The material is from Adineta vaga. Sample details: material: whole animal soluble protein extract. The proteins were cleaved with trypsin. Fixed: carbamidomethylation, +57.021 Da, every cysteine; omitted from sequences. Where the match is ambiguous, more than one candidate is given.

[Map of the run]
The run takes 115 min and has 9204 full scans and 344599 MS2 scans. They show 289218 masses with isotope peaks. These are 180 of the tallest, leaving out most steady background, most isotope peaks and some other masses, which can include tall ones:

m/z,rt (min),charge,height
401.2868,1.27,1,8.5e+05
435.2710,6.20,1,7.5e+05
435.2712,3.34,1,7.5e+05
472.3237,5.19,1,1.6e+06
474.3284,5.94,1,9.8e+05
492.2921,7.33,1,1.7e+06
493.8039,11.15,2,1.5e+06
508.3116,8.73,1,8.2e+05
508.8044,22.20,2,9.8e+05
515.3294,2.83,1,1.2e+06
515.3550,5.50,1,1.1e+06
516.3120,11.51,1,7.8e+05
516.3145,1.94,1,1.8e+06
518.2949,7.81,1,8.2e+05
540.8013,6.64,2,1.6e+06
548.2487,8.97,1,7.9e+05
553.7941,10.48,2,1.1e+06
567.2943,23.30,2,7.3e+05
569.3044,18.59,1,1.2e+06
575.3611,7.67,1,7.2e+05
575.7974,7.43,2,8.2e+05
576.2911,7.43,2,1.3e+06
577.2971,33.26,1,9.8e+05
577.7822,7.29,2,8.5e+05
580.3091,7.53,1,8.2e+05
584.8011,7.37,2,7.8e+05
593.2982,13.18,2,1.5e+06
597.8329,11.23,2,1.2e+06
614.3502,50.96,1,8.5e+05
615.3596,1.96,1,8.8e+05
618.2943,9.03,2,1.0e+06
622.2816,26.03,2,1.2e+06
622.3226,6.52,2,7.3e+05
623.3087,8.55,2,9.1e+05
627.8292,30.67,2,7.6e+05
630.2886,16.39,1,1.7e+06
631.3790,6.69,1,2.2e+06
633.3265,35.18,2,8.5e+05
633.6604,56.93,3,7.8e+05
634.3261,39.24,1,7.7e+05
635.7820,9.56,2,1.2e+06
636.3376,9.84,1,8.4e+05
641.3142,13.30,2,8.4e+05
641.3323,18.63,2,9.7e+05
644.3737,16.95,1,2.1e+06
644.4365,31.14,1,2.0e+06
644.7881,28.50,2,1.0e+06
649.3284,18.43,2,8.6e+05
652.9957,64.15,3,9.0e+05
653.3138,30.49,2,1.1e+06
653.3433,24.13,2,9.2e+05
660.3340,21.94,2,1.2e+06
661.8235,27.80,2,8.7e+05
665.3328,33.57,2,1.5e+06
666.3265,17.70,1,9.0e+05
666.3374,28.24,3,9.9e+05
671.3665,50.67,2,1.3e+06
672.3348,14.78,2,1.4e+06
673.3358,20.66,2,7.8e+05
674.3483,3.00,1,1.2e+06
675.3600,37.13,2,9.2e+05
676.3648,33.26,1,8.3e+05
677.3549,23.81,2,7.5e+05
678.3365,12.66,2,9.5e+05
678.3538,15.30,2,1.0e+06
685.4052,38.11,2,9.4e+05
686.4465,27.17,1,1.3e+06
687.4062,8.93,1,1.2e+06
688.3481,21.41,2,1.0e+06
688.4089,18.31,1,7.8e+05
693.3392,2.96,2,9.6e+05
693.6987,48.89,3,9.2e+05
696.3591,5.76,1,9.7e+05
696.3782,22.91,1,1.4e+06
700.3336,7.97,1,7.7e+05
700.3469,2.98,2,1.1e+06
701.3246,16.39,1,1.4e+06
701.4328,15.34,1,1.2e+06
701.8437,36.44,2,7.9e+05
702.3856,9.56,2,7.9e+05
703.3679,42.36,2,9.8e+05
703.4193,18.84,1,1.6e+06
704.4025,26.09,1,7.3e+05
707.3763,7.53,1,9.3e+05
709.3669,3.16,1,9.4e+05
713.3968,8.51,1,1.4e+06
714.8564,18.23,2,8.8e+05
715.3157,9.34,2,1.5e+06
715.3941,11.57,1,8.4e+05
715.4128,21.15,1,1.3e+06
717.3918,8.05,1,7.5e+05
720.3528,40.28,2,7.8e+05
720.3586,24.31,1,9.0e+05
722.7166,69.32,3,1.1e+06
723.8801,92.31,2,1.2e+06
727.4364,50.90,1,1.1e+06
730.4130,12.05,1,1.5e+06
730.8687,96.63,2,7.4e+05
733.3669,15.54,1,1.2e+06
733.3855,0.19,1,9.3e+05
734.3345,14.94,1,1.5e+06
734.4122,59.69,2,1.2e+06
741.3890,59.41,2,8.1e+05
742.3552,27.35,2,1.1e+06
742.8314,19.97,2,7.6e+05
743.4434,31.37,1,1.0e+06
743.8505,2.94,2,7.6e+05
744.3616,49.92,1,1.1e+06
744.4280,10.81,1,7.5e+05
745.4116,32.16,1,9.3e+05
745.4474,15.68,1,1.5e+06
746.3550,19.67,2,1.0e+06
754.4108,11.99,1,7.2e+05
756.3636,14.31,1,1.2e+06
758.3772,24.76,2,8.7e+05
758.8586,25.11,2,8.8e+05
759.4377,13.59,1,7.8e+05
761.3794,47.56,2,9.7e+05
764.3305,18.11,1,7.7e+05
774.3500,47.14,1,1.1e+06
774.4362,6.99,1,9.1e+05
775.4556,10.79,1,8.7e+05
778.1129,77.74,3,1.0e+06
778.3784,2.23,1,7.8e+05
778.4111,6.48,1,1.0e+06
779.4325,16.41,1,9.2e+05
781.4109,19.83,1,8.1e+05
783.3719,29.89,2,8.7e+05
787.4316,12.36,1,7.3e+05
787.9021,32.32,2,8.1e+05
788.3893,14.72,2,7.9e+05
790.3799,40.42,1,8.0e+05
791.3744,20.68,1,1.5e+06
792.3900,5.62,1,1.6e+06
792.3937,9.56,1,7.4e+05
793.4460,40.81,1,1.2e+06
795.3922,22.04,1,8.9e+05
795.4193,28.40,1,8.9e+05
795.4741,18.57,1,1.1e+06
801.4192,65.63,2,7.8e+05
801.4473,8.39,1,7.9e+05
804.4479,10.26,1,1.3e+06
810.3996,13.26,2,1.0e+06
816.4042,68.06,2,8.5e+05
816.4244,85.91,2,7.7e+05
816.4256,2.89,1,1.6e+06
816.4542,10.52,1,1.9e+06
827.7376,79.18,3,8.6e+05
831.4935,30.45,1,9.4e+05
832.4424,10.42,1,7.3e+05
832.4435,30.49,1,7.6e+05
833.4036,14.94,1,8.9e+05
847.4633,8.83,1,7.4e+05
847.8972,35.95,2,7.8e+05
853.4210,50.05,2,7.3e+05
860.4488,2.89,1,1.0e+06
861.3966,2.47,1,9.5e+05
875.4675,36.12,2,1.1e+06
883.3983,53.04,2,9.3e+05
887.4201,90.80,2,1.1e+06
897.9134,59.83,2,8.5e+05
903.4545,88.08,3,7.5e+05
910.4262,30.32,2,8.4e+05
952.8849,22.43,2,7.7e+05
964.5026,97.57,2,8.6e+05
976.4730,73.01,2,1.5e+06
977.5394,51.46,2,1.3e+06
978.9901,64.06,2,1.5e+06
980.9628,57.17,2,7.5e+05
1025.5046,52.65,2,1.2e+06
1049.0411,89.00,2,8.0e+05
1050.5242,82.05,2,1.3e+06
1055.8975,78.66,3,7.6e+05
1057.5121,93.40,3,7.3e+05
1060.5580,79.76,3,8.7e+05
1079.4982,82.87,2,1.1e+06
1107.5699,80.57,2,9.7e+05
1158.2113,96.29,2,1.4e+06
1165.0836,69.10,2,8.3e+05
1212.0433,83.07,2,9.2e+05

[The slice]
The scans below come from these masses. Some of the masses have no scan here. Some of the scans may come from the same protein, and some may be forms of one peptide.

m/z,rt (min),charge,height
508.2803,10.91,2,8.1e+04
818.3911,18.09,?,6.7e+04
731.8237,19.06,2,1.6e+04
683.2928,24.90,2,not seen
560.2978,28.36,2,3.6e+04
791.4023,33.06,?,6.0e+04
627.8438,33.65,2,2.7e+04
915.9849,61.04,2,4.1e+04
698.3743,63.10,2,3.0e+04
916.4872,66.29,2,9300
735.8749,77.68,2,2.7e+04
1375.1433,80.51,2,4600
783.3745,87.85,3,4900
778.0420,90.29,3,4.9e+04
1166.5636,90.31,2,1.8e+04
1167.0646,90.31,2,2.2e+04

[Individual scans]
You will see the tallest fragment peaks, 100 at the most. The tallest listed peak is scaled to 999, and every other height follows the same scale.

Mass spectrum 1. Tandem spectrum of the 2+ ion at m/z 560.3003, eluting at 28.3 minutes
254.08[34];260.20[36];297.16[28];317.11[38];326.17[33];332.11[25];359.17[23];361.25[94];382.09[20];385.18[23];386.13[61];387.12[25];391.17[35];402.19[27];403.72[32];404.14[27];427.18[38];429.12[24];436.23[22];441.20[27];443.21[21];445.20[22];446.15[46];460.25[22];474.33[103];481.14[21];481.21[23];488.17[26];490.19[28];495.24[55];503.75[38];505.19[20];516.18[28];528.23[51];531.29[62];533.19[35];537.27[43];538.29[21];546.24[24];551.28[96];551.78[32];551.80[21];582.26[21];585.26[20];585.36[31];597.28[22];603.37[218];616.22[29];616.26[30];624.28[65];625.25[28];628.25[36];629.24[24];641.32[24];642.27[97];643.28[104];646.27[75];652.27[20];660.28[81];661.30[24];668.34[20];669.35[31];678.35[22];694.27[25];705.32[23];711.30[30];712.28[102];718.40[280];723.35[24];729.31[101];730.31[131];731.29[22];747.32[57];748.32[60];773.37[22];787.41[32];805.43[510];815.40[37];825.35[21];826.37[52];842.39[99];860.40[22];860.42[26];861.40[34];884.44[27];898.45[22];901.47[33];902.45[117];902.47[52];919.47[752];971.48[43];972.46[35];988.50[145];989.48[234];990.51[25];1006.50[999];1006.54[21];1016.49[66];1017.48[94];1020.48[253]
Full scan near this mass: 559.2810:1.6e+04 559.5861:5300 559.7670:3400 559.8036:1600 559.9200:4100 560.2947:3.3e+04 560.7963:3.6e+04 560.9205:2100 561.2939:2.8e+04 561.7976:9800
Peak labels: y2 260.20; y3 361.25; y4 474.33; y5 603.37; y6 718.40; y7 805.43; y8 919.47; y9 1006.50; y9²⁺ 503.75; b6 646.27; b8 860.40; y5-H2O 585.36; y7-H2O 787.41; y8-H2O 901.47; y8-NH3 902.45; y9-H2O 988.50; y9-NH3 989.48; y9-NH3²⁺ 495.24; b3-H2O 297.16; b4-NH3 385.18; b6-H2O 628.25; b6-NH3 629.24; b8-H2O 842.39; internal NSD 317.11; internal SDE 332.11; internal NSDE 446.15
Assignment: ISNSDELTIK
Posterior probability: 50%
Other candidates: ISNSDEITIK 50%
Source protein: PB1 domain-containing protein (XAT740_LOCUS2970, A0A813SV89, Adineta ricciae)

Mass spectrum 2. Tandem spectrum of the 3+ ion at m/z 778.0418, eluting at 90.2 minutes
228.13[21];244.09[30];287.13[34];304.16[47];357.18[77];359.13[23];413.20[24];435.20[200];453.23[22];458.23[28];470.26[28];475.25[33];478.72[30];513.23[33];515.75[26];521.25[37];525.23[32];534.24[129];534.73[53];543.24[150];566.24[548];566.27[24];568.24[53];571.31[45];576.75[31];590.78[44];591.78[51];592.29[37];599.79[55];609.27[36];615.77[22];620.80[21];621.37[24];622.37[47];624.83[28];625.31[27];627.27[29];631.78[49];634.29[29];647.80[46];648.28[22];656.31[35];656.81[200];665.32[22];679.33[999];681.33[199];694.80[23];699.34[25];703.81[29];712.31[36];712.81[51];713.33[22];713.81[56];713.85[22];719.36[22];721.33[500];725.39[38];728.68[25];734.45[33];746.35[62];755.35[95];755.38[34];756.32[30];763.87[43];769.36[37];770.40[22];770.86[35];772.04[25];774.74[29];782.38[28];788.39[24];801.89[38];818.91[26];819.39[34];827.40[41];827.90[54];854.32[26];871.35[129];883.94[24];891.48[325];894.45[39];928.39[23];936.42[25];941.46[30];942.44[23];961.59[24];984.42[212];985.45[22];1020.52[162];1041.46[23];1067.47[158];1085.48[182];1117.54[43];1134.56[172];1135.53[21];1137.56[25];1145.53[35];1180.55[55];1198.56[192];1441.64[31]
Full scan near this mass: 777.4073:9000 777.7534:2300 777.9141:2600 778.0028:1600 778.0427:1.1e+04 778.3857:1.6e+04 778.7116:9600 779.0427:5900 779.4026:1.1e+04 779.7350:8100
Peak labels: y2 304.16; y3 435.20; y4 566.24; y5 679.33; y7 891.48; y8 1020.52; y9 1134.56; b4 513.23; b5 627.27; b6 756.32; b7 871.35; b8 984.42; b9 1085.48; b9²⁺ 543.24; b10 1198.56; b10²⁺ 599.79; b11²⁺ 656.81; b12 1441.64; b12²⁺ 721.33; b14²⁺ 827.40; b15²⁺ 883.94; y2-NH3 287.13; y9-NH3 1117.54; b5-H2O 609.27; b7-NH3 854.32; b9-H2O 1067.47; b9-H2O²⁺ 534.24; b9-NH3²⁺ 534.73; b10-H2O 1180.55; b10-H2O²⁺ 590.78; b11-H2O²⁺ 647.80; b12-NH3²⁺ 712.81; b13-NH3²⁺ 769.36; precursor-H2O³⁺ 772.04; internal NE 244.09; internal LNE 357.18; internal TLNE 458.23; internal LNEL 470.26; b14²⁺ isotope 827.90
Assignment: MMIHNEDLTLNELVLMMER
Posterior probability: 99%
Other candidates: none found
Source protein: PB1 domain-containing protein (XAT740_LOCUS2970, A0A813SV89, Adineta ricciae)

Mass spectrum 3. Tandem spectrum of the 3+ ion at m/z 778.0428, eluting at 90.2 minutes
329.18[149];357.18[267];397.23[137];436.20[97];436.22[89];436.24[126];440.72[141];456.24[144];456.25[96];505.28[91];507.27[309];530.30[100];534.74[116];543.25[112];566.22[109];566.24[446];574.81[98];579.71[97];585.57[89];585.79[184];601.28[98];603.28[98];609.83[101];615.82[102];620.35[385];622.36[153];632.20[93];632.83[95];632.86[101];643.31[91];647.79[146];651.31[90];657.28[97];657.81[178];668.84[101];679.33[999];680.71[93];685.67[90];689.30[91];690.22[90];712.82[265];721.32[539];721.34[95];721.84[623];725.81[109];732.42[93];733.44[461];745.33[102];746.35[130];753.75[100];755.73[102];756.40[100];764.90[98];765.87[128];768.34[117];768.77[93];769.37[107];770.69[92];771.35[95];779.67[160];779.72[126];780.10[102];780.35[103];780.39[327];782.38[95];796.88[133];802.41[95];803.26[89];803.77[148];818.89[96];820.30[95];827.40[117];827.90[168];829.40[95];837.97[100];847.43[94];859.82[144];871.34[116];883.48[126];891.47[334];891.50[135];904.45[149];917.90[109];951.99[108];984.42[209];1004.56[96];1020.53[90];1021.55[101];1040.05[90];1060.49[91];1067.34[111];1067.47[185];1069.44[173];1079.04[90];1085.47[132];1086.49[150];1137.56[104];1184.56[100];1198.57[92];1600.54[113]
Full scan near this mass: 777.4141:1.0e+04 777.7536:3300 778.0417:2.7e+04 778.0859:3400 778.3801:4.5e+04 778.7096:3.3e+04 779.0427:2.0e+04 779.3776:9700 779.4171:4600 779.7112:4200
The same precursor as scan 2 and at about the same time. The peaks in common include that scan's b9²⁺, b10, b12²⁺, b14²⁺, y4, y5, y7 and y8.
Peak labels: y4 566.24; y5 679.33; y7 891.47; y8 1020.53; b7 871.34; b8 984.42; b9 1085.47; b9²⁺ 543.25; b10 1198.57; b12²⁺ 721.32; b14²⁺ 827.40; y10-NH3²⁺ 615.82; y13-NH3²⁺ 780.39; b9-H2O 1067.47; b11-H2O²⁺ 647.79; b12-NH3²⁺ 712.82; b14-NH3²⁺ 818.89; internal TLN 329.18; internal NELV 456.24; b14²⁺ isotope 827.90
Assignment: MMIHNEDLTLNELVLMMER
Posterior probability: 90%
Other candidates: none found
Source protein: PB1 domain-containing protein (XAT740_LOCUS2970, A0A813SV89, Adineta ricciae)

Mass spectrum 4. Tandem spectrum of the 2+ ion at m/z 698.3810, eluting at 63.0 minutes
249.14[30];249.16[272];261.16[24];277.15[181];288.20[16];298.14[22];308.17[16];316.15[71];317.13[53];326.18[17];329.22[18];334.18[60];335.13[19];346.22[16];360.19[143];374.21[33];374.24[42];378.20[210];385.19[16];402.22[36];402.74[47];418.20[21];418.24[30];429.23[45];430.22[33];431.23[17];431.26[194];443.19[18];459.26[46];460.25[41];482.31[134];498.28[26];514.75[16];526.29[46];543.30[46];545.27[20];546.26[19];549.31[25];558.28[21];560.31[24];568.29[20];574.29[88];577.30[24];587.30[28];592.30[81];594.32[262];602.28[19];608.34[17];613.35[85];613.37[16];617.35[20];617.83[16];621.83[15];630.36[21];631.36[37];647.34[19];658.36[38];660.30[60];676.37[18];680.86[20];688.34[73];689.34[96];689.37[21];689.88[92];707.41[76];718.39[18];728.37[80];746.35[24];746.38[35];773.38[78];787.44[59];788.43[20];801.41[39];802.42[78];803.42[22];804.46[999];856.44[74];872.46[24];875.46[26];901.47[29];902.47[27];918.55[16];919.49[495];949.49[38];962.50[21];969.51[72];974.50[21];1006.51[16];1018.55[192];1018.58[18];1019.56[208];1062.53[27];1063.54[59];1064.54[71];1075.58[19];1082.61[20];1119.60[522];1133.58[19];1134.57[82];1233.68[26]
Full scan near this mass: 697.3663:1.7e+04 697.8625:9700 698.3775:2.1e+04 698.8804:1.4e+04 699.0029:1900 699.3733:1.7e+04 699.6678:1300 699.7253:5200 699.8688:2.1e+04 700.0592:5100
Peak labels: y3 374.24; y4 431.26; y5 594.32; y6 707.41; y7 804.46; y7²⁺ 402.74; y8 919.49; y8²⁺ 460.25; y9 1018.55; y10 1119.60; y10²⁺ 560.31; b2 277.15; b3 378.20; b5 592.30; b6 689.34; b7 802.42; y5-NH3 577.30; y7-NH3 787.44; y8-H2O 901.47; y8-NH3 902.47; y11-NH3²⁺ 608.34; b3-H2O 360.19; b4-H2O 459.26; b5-H2O 574.29; a2 249.16; precursor-H2O²⁺ 689.37; precursor-NH3²⁺ 689.88; internal TVD-H2O 298.14; internal TVD 316.15; internal LYG 334.18; internal ITVD 429.23; internal PLYGN 545.27; internal PLYGNL 658.36; y9 isotope 1019.56
Assignment: YITVDPLYGNLK
Posterior probability: 99%
Other candidates: none found
Source protein: EXPERA domain-containing protein (EDS130_LOCUS20894, A0A814QBE0, Adineta ricciae)

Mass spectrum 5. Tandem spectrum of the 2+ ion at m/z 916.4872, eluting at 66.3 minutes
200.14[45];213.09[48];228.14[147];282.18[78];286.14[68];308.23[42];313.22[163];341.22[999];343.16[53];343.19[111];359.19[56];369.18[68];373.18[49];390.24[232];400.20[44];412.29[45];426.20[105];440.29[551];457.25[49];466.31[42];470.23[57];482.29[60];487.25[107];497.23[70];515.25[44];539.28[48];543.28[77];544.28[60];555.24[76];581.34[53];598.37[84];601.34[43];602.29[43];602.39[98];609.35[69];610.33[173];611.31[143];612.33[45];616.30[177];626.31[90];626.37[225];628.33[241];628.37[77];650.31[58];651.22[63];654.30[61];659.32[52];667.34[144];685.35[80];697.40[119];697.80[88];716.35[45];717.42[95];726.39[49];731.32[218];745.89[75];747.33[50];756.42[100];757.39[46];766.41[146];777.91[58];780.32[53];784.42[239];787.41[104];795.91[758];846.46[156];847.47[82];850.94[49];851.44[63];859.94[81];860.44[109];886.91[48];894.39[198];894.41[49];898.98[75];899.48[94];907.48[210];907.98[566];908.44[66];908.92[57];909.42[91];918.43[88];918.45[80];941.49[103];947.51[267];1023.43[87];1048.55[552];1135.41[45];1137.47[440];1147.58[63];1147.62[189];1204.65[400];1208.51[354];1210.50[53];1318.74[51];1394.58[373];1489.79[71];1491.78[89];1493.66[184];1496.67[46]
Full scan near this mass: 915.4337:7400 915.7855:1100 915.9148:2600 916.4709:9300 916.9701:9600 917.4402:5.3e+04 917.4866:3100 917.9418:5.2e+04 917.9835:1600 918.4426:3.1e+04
Peak labels: y4 390.24; y6 602.39; y7 717.42; y8 846.46; y9 947.51; y10 1048.55; y11 1147.62; y12 1204.65; y15 1489.79; y16²⁺ 795.91; y17²⁺ 859.94; b3 343.19; b5 515.25; b6 628.33; b7 685.35; b8 784.42; y2-H2O 200.14; y16-NH3²⁺ 787.41; y17-H2O²⁺ 850.94; y17-NH3²⁺ 851.44; b5-H2O 497.23; b6-H2O 610.33; b7-H2O 667.34; b8-H2O 766.41; a5 487.25; precursor-H2O²⁺ 907.48; precursor-NH3²⁺ 907.98; internal GLG 228.14; internal N(+0.98)GL 286.14; internal N(+0.98)GLG 343.16; internal GVTT 359.19; y17²⁺ isotope 860.44
Assignment: LQTN(+0.98)GLGVTTEDLVATAK
Posterior probability: 98%
Other candidates: none found
Source protein: a variant or close relative of Uncharacterized protein (EDS130_LOCUS35709, A0A815KTY2, Adineta ricciae)

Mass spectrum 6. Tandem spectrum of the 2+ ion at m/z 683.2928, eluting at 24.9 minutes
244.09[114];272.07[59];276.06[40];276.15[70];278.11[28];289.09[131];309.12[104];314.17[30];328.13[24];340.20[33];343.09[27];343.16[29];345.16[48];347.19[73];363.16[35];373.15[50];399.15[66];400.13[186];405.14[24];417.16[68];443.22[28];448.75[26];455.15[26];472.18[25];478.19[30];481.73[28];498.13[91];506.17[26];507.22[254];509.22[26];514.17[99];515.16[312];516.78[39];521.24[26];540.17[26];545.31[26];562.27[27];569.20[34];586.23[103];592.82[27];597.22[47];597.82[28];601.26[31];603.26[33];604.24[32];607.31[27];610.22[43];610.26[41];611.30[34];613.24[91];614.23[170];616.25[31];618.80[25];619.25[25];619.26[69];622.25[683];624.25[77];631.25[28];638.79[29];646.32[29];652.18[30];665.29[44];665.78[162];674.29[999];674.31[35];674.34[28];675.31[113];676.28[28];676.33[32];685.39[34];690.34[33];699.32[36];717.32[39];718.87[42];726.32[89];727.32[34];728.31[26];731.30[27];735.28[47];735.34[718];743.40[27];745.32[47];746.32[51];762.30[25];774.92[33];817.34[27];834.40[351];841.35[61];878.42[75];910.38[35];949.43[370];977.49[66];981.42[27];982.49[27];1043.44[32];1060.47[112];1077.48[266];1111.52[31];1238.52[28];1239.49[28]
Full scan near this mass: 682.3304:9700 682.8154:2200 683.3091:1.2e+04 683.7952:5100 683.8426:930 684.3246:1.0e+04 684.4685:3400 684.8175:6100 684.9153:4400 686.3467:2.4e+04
Peak labels: y2 276.15; y3 347.19; y4 507.22; y5 622.25; y6 735.34; y7 834.40; y8 949.43; y9 1077.48; y10²⁺ 619.26; b2 289.09; b3 417.16; b5 631.25; y5-H2O 604.24; y6-H2O 717.32; y9-NH3 1060.47; y10-H2O²⁺ 610.26; b2-NH3 272.07; b3-H2O 399.15; b3-NH3 400.13; b4-H2O 514.17; b4-NH3 515.16; b5-H2O 613.24; b5-NH3 614.23; b6-H2O 726.32; b6-NH3 727.32; b7-H2O 841.35; precursor-H2O²⁺ 674.29; internal QD 244.09; internal DC 276.06; internal QDV 343.16
Assignment: QCQDVLDCAEK
Posterior probability: 99%
Other candidates: none found
Source protein: Uncharacterized protein (EDS130_LOCUS35709, A0A815KTY2, Adineta ricciae)

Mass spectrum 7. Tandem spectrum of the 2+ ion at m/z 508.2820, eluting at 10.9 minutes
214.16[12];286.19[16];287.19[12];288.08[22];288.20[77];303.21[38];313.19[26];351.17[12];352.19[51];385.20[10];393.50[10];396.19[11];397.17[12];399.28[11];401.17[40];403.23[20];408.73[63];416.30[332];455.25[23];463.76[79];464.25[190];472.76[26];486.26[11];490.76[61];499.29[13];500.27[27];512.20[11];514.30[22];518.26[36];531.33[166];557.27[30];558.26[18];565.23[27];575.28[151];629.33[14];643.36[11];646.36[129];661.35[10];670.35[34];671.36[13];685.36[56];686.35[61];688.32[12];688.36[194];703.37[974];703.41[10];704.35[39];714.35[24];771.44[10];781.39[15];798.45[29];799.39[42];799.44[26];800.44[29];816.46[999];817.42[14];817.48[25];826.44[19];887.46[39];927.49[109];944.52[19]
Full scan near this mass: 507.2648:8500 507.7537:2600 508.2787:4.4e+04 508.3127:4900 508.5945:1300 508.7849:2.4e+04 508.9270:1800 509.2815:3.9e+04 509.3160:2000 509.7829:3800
Peak labels: y2 303.21; y3 416.30; y4 531.33; y5 646.36; y6 703.37; y6²⁺ 352.19; y7 816.46; y7²⁺ 408.73; y8 944.52; y8²⁺ 472.76; b3 313.19; y2-NH3 286.19; y3-NH3 399.28; y4-NH3 514.30; y5-NH3 629.33; y6-H2O 685.36; y6-NH3 686.35; y7-H2O 798.45; y8-NH3 927.49; y8-H2O²⁺ 463.76; y8-NH3²⁺ 464.25; internal GDD 288.08; internal LGDD 401.17
Assignment: AQLGDDIRK
Posterior probability: 99%
Other candidates: none found
Source protein: PB1 domain-containing protein (XAT740_LOCUS2970, A0A813SV89, Adineta ricciae)

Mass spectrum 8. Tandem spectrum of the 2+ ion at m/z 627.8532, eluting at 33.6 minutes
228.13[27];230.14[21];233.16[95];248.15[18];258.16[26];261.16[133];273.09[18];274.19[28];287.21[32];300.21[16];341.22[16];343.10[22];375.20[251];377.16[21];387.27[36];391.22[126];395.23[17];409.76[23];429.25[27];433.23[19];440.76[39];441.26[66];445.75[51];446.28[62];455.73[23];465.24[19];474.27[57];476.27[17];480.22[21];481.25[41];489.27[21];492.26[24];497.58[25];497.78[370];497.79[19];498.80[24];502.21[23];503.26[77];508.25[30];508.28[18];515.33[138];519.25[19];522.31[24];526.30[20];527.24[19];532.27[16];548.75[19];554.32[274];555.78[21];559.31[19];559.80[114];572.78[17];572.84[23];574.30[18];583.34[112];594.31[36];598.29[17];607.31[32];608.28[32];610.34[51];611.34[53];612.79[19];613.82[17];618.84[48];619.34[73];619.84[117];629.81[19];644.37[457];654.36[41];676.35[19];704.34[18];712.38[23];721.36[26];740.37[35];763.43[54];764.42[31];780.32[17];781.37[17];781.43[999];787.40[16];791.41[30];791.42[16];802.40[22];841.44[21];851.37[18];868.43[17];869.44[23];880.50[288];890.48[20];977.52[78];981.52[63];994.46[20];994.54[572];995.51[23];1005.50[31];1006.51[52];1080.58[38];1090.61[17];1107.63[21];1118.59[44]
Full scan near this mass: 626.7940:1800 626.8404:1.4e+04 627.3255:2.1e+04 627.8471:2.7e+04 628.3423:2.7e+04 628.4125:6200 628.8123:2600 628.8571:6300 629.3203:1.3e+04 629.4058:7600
Peak labels: y2 274.19; y3 387.27; y4 515.33; y5 644.37; y6 781.43; y6²⁺ 391.22; y7 880.50; y7²⁺ 440.76; y8 994.54; y8²⁺ 497.78; y9 1107.63; y9²⁺ 554.32; b2 261.16; b3 375.20; b4 474.27; b5 611.34; b6 740.37; b7 868.43; b8 981.52; b9 1080.58; y6-H2O 763.43; y6-NH3 764.42; y8-NH3 977.52; y8-NH3²⁺ 489.27; y9-NH3 1090.61; b5-NH3 594.31; a2 233.16; a4 446.28; a5 583.34; a6 712.38; precursor-H2O²⁺ 618.84; precursor-NH3²⁺ 619.34; internal IN 228.13; internal QIV 341.22; internal NVHE 480.22; internal HEQI 508.25
Assignment: FINVHEQIVR
Posterior probability: 99%
Other candidates: none found
Source protein: Uncharacterized protein (EDS130_LOCUS35709, A0A815KTY2, Adineta ricciae)

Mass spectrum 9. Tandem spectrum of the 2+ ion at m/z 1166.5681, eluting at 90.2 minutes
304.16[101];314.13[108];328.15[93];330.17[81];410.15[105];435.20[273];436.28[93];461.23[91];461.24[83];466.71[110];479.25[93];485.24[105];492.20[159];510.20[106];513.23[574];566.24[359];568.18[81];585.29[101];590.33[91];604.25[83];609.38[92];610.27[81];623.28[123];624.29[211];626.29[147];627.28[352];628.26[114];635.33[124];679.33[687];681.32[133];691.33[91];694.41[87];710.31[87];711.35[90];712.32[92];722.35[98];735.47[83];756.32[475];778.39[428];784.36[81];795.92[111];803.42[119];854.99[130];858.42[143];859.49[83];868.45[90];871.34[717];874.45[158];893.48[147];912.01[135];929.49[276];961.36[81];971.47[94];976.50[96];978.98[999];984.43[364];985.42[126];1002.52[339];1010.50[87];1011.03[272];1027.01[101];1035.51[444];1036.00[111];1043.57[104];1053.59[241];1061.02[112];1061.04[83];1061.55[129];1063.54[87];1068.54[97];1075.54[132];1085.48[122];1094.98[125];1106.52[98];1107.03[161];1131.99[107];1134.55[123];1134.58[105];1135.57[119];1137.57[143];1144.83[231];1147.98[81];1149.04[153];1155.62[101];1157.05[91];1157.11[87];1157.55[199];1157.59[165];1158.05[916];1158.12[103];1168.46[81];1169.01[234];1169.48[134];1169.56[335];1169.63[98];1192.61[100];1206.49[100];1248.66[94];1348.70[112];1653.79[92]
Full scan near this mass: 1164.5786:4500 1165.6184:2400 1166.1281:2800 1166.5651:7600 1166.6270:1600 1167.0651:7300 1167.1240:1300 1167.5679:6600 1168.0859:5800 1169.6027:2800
The same neutral mass as scan 3, at another charge and at about the same time. The peaks in common include scan 3's b7, b8, b9, y4 and y5.
Peak labels: y2 304.16; y3 435.20; y4 566.24; y5 679.33; y6 778.39; y9 1134.58; y11 1348.70; y16²⁺ 978.98; y17²⁺ 1035.51; b4 513.23; b5 627.28; b6 756.32; b7 871.34; b8 984.43; b9 1085.48; b14 1653.79; y7-NH3 874.45; y8-H2O 1002.52; y17-NH3²⁺ 1027.01; b12-H2O²⁺ 712.32; a4 485.24; precursor-H2O²⁺ 1157.55; precursor-NH3²⁺ 1158.05; internal DLT 330.17; y9 isotope 1135.57
Assignment: MMIHNEDLTLNELVLMMER
Posterior probability: 99%
Other candidates: none found
Source protein: PB1 domain-containing protein (XAT740_LOCUS2970, A0A813SV89, Adineta ricciae)

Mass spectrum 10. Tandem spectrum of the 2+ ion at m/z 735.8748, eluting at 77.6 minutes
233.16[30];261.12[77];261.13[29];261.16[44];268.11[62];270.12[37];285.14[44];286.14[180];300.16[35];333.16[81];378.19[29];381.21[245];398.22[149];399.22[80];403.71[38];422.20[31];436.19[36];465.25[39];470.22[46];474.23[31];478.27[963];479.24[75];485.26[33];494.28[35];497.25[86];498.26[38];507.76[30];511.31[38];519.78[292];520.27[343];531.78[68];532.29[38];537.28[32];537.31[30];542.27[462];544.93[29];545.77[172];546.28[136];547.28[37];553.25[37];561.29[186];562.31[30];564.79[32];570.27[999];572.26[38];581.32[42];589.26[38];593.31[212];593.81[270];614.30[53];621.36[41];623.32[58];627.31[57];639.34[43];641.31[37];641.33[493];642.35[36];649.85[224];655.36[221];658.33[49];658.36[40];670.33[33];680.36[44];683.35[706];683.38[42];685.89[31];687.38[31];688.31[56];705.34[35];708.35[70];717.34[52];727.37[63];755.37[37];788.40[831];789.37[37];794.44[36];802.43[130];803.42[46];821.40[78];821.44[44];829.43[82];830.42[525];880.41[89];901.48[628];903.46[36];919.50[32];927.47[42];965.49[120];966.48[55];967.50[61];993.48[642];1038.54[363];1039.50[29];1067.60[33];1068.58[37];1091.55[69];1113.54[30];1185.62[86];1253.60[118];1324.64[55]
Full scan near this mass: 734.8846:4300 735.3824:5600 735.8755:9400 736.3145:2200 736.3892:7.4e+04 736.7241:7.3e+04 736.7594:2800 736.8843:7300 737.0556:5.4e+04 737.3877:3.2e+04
Peak labels: no ion series assigned
Assignment: no confident match

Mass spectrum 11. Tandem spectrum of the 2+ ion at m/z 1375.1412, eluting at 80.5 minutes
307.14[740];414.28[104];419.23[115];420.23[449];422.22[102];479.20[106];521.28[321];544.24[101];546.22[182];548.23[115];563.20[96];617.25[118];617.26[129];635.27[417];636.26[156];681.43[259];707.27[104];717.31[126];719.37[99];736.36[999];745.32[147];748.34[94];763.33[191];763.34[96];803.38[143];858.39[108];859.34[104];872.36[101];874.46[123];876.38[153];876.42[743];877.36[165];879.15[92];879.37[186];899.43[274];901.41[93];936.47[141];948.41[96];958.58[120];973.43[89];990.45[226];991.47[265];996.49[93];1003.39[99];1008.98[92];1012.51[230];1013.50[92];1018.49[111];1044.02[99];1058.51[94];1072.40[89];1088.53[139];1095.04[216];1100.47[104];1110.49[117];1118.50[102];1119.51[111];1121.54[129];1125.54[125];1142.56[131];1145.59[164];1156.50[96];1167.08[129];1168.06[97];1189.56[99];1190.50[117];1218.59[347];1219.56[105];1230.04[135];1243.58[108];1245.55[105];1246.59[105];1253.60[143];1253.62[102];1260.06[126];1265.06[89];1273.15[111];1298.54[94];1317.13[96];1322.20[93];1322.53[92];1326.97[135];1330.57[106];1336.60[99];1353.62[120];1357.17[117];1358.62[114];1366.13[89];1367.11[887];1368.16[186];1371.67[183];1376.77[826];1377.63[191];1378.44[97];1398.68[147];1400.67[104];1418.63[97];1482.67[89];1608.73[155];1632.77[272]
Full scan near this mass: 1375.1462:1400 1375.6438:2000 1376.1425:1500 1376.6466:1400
Peak labels: y2 307.14; y3 420.23; y4 521.28; y6 736.36; y7 899.43; y8 1012.51; y19²⁺ 1167.08; b6 635.27; b7 763.33; b8 876.42; b9 990.45; b10 1118.50; b11 1189.56; b14 1608.73; b5-H2O 546.22; b6-H2O 617.25; b7-H2O 745.32; b8-H2O 858.39; b9-NH3 973.43; precursor-H2O²⁺ 1366.13; b10 isotope 1119.51
Assignment: DEATFAQINQAYQQELYNTTICK
Posterior probability: 99%
Other candidates: none found
Source protein: Uncharacterized protein (EDS130_LOCUS35709, A0A815KTY2, Adineta ricciae)

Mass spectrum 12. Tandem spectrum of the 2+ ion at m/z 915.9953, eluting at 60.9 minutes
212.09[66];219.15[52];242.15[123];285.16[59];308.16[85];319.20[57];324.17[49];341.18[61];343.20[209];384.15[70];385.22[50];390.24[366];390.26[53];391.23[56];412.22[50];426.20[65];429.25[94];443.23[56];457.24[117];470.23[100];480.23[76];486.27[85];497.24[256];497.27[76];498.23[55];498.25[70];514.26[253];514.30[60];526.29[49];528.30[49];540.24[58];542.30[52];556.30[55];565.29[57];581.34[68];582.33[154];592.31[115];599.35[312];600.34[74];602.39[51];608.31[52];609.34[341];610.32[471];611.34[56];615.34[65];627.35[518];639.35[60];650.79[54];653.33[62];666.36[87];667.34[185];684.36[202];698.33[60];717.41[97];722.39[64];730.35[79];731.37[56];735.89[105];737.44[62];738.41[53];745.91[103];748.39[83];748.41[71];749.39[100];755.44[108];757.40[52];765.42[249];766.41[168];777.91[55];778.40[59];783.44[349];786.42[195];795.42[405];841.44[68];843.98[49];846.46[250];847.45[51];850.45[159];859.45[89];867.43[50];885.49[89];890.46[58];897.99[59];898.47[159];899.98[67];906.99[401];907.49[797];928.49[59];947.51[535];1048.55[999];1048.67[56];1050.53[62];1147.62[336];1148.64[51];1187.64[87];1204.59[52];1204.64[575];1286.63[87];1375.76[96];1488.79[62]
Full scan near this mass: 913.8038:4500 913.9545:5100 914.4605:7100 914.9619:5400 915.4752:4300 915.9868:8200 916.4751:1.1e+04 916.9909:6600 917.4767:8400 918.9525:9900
Relative to scan 5, the neutral mass is about 0.98 Da lighter. Recurring here: scan 5's y4, y6, y7, y8, y9, y10, y11 and y12. Shifted by that mass: that scan's b5 to 514.26, b6 to 627.35, b7 to 684.36, b8 to 783.44, y15 to 1488.79.
Peak labels: y3 319.20; y4 390.24; y6 602.39; y7 717.41; y8 846.46; y9 947.51; y10 1048.55; y11 1147.62; y12 1204.64; y15 1488.79; y16²⁺ 795.42; y17²⁺ 859.45; b2 242.15; b3 343.20; b4 457.24; b5 514.26; b6 627.35; b7 684.36; b8 783.44; y15-H2O²⁺ 735.89; y16-H2O²⁺ 786.42; y17-H2O²⁺ 850.45; b5-NH3 497.24; b6-H2O 609.34; b6-NH3 610.32; b7-H2O 666.36; b7-NH3 667.34; b8-H2O 765.42; b8-NH3 766.41; a6 599.35; a8 755.44; precursor-H2O²⁺ 906.99; precursor-NH3²⁺ 907.49; internal NGL 285.16
Assignment: LQTNGLGVTTEDLVATAK
Posterior probability: 99%
Other candidates: none found
Source protein: a variant or close relative of Uncharacterized protein (EDS130_LOCUS35709, A0A815KTY2, Adineta ricciae)

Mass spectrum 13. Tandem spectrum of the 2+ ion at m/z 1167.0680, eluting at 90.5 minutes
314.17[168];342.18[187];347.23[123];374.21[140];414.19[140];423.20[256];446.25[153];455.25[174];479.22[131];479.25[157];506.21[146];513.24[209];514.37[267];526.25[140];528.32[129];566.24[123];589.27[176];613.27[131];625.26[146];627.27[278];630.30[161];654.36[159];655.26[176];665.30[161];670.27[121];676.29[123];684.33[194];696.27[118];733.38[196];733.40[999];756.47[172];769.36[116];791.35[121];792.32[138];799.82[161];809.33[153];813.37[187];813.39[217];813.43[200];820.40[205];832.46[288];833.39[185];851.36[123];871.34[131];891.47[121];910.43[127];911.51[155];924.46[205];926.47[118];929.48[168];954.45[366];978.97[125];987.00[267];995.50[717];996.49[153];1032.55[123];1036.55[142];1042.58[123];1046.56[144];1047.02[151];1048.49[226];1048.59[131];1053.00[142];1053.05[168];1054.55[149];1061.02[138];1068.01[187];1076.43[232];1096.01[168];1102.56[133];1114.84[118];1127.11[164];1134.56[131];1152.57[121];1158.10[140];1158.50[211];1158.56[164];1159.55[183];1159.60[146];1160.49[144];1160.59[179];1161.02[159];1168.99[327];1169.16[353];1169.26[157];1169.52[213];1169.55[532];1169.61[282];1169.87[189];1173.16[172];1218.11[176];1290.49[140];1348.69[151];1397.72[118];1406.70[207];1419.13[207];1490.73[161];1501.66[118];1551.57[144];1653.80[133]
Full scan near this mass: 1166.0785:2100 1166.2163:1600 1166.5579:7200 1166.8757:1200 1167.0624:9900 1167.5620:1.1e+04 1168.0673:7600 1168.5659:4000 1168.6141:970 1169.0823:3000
Peak labels: y4 566.24; y7 891.47; y9 1134.56; y11 1348.69; y15²⁺ 910.43; y16²⁺ 978.97; b4 513.24; b5 627.27; b7 871.34; b14 1653.80; b13-NH3²⁺ 769.36
Assignment: MMIHNEDLTLNELVLMMER as its M+1 isotope
Posterior probability: 85%
Other candidates: none found
Source protein: PB1 domain-containing protein (XAT740_LOCUS2970, A0A813SV89, Adineta ricciae)

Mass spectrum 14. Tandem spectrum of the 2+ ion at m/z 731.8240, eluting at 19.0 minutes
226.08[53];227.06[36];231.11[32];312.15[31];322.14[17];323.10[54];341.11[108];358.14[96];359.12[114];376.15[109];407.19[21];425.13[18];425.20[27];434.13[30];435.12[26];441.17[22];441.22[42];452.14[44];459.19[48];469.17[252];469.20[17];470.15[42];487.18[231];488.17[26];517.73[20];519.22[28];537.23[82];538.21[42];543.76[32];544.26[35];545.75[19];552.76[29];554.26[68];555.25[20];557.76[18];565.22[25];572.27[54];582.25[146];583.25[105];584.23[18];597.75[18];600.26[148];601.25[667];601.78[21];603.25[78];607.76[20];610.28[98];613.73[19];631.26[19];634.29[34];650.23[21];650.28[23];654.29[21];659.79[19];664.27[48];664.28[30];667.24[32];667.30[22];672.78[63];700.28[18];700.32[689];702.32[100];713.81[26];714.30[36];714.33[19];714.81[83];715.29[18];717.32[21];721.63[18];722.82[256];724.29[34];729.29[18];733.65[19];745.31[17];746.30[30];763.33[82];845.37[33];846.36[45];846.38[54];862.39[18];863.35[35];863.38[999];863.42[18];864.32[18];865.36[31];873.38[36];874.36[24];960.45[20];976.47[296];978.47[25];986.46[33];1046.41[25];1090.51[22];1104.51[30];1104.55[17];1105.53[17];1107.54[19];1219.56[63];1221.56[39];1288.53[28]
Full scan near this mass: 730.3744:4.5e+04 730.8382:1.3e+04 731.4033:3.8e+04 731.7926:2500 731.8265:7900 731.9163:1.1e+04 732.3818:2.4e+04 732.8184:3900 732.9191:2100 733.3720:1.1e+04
Peak labels: y3 441.22; y4 601.25; y5 700.32; y6 863.38; y7 976.47; y8 1104.51; y8²⁺ 552.76; y10²⁺ 667.30; b3 359.12; b4 487.18; b5 600.26; b6 763.33; b7 862.39; b10 1288.53; y4-NH3 584.23; y6-NH3 846.36; y8-H2O²⁺ 543.76; y8-NH3²⁺ 544.26; b2-H2O 227.06; b3-H2O 341.11; b4-H2O 469.17; b4-NH3 470.15; b5-H2O 582.25; b5-NH3 583.25; b6-H2O 745.31; b6-NH3 746.30; b7-NH3 845.37; a4 459.19; a5 572.27; precursor-H2O²⁺ 722.82; internal DNQ 358.14
Assignment: EDNQIYVCEHR
Posterior probability: 90%
Other candidates: ENDQIYVCEHR 10%
Source protein: Neurotransmitter-gated ion-channel transmembrane domain-containing protein (EDS130_LOCUS21226, A0A815LSN4, Adineta ricciae)

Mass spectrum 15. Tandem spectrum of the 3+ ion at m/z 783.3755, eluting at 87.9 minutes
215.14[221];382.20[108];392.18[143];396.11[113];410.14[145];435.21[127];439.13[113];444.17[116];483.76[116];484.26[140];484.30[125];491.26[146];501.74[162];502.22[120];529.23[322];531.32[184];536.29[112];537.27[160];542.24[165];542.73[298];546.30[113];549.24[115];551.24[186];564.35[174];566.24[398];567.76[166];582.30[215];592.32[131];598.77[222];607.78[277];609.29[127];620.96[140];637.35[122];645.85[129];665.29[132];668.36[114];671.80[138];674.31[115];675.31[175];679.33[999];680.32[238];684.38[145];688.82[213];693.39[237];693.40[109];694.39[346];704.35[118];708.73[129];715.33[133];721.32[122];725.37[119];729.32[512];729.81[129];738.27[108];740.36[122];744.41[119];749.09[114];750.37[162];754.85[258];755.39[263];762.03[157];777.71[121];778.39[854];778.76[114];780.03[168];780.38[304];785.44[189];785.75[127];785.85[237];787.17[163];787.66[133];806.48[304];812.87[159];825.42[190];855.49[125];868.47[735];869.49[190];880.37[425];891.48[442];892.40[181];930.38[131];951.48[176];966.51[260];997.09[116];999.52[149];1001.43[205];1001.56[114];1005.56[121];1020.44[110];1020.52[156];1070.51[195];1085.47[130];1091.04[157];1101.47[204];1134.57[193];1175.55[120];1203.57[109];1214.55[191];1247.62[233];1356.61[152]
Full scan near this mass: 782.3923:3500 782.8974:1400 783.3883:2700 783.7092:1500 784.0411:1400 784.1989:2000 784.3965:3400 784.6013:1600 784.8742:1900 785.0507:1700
Relative to scan 9, this peptide measures about 15.98 Da heavier. Shared peaks include that scan's y3, y4, y5, y6 and y9. Shifted by that mass: scan 9's b9 to 1101.47.
Peak labels: y3 435.21; y4 566.24; y5 679.33; y6 778.39; y7 891.48; y8 1020.52; y9 1134.57; y10 1247.62; b4 529.23; b7²⁺ 444.17; b9 1101.47; b9²⁺ 551.24; b10 1214.55; b10²⁺ 607.78; b12²⁺ 729.32; b13²⁺ 785.85; y13-NH3²⁺ 780.38; b9-H2O²⁺ 542.24; b9-NH3²⁺ 542.73; b10-H2O²⁺ 598.77; precursor-NH3³⁺ 777.71
Assignment: M(+15.99)MIHNEDLTLNELVLMMER
Posterior probability: 65%
Other candidates: MM(+15.99)IHNEDLTLNELVLMMER 35%
Source protein: PB1 domain-containing protein (XAT740_LOCUS2970, A0A813SV89, Adineta ricciae)

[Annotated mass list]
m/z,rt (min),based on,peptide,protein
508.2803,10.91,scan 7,AQLGDDIRK,PB1 domain-containing protein (A0A813SV89)
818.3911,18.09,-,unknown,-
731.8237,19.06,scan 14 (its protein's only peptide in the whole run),EDNQIYVCEHR,Neurotransmitter-gated ion-channel transmembrane domain-containing protein (A0A815LSN4) (rests on one peptide)
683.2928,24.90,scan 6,QCQDVLDCAEK,Uncharacterized protein (A0A815KTY2)
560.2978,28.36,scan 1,ISNSDELTIK (I or L uncertain),PB1 domain-containing protein (A0A813SV89)
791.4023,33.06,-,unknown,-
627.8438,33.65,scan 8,FINVHEQIVR,Uncharacterized protein (A0A815KTY2)
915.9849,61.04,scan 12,LQTNGLGVTTEDLVATAK,a variant or close relative of Uncharacterized protein (A0A815KTY2)
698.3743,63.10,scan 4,YITVDPLYGNLK,EXPERA domain-containing protein (A0A814QBE0)
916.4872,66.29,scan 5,LQTN(+0.98)GLGVTTEDLVATAK,a variant or close relative of Uncharacterized protein (A0A815KTY2)
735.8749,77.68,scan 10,unknown,-
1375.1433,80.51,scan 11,DEATFAQINQAYQQELYNTTICK,Uncharacterized protein (A0A815KTY2)
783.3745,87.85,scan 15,M(+15.99)MIHNEDLTLNELVLMMER (site uncertain),PB1 domain-containing protein (A0A813SV89)
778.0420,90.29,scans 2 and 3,MMIHNEDLTLNELVLMMER,PB1 domain-containing protein (A0A813SV89)
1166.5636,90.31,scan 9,MMIHNEDLTLNELVLMMER,PB1 domain-containing protein (A0A813SV89)
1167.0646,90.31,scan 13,MMIHNEDLTLNELVLMMER as its M+1 isotope,PB1 domain-containing protein (A0A813SV89)

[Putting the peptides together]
- Scans 1, 2, 3, 7, 9, 13 and 15: 3 peptides of PB1 domain-containing protein (XAT740_LOCUS2970, A0A813SV89, Adineta ricciae). These scans cover residues 29-56 and 62-71 of its 456 residues.
- Scans 5, 6, 8, 11 and 12: 4 peptides of Uncharacterized protein (EDS130_LOCUS35709, A0A815KTY2, Adineta ricciae) or of its close relatives.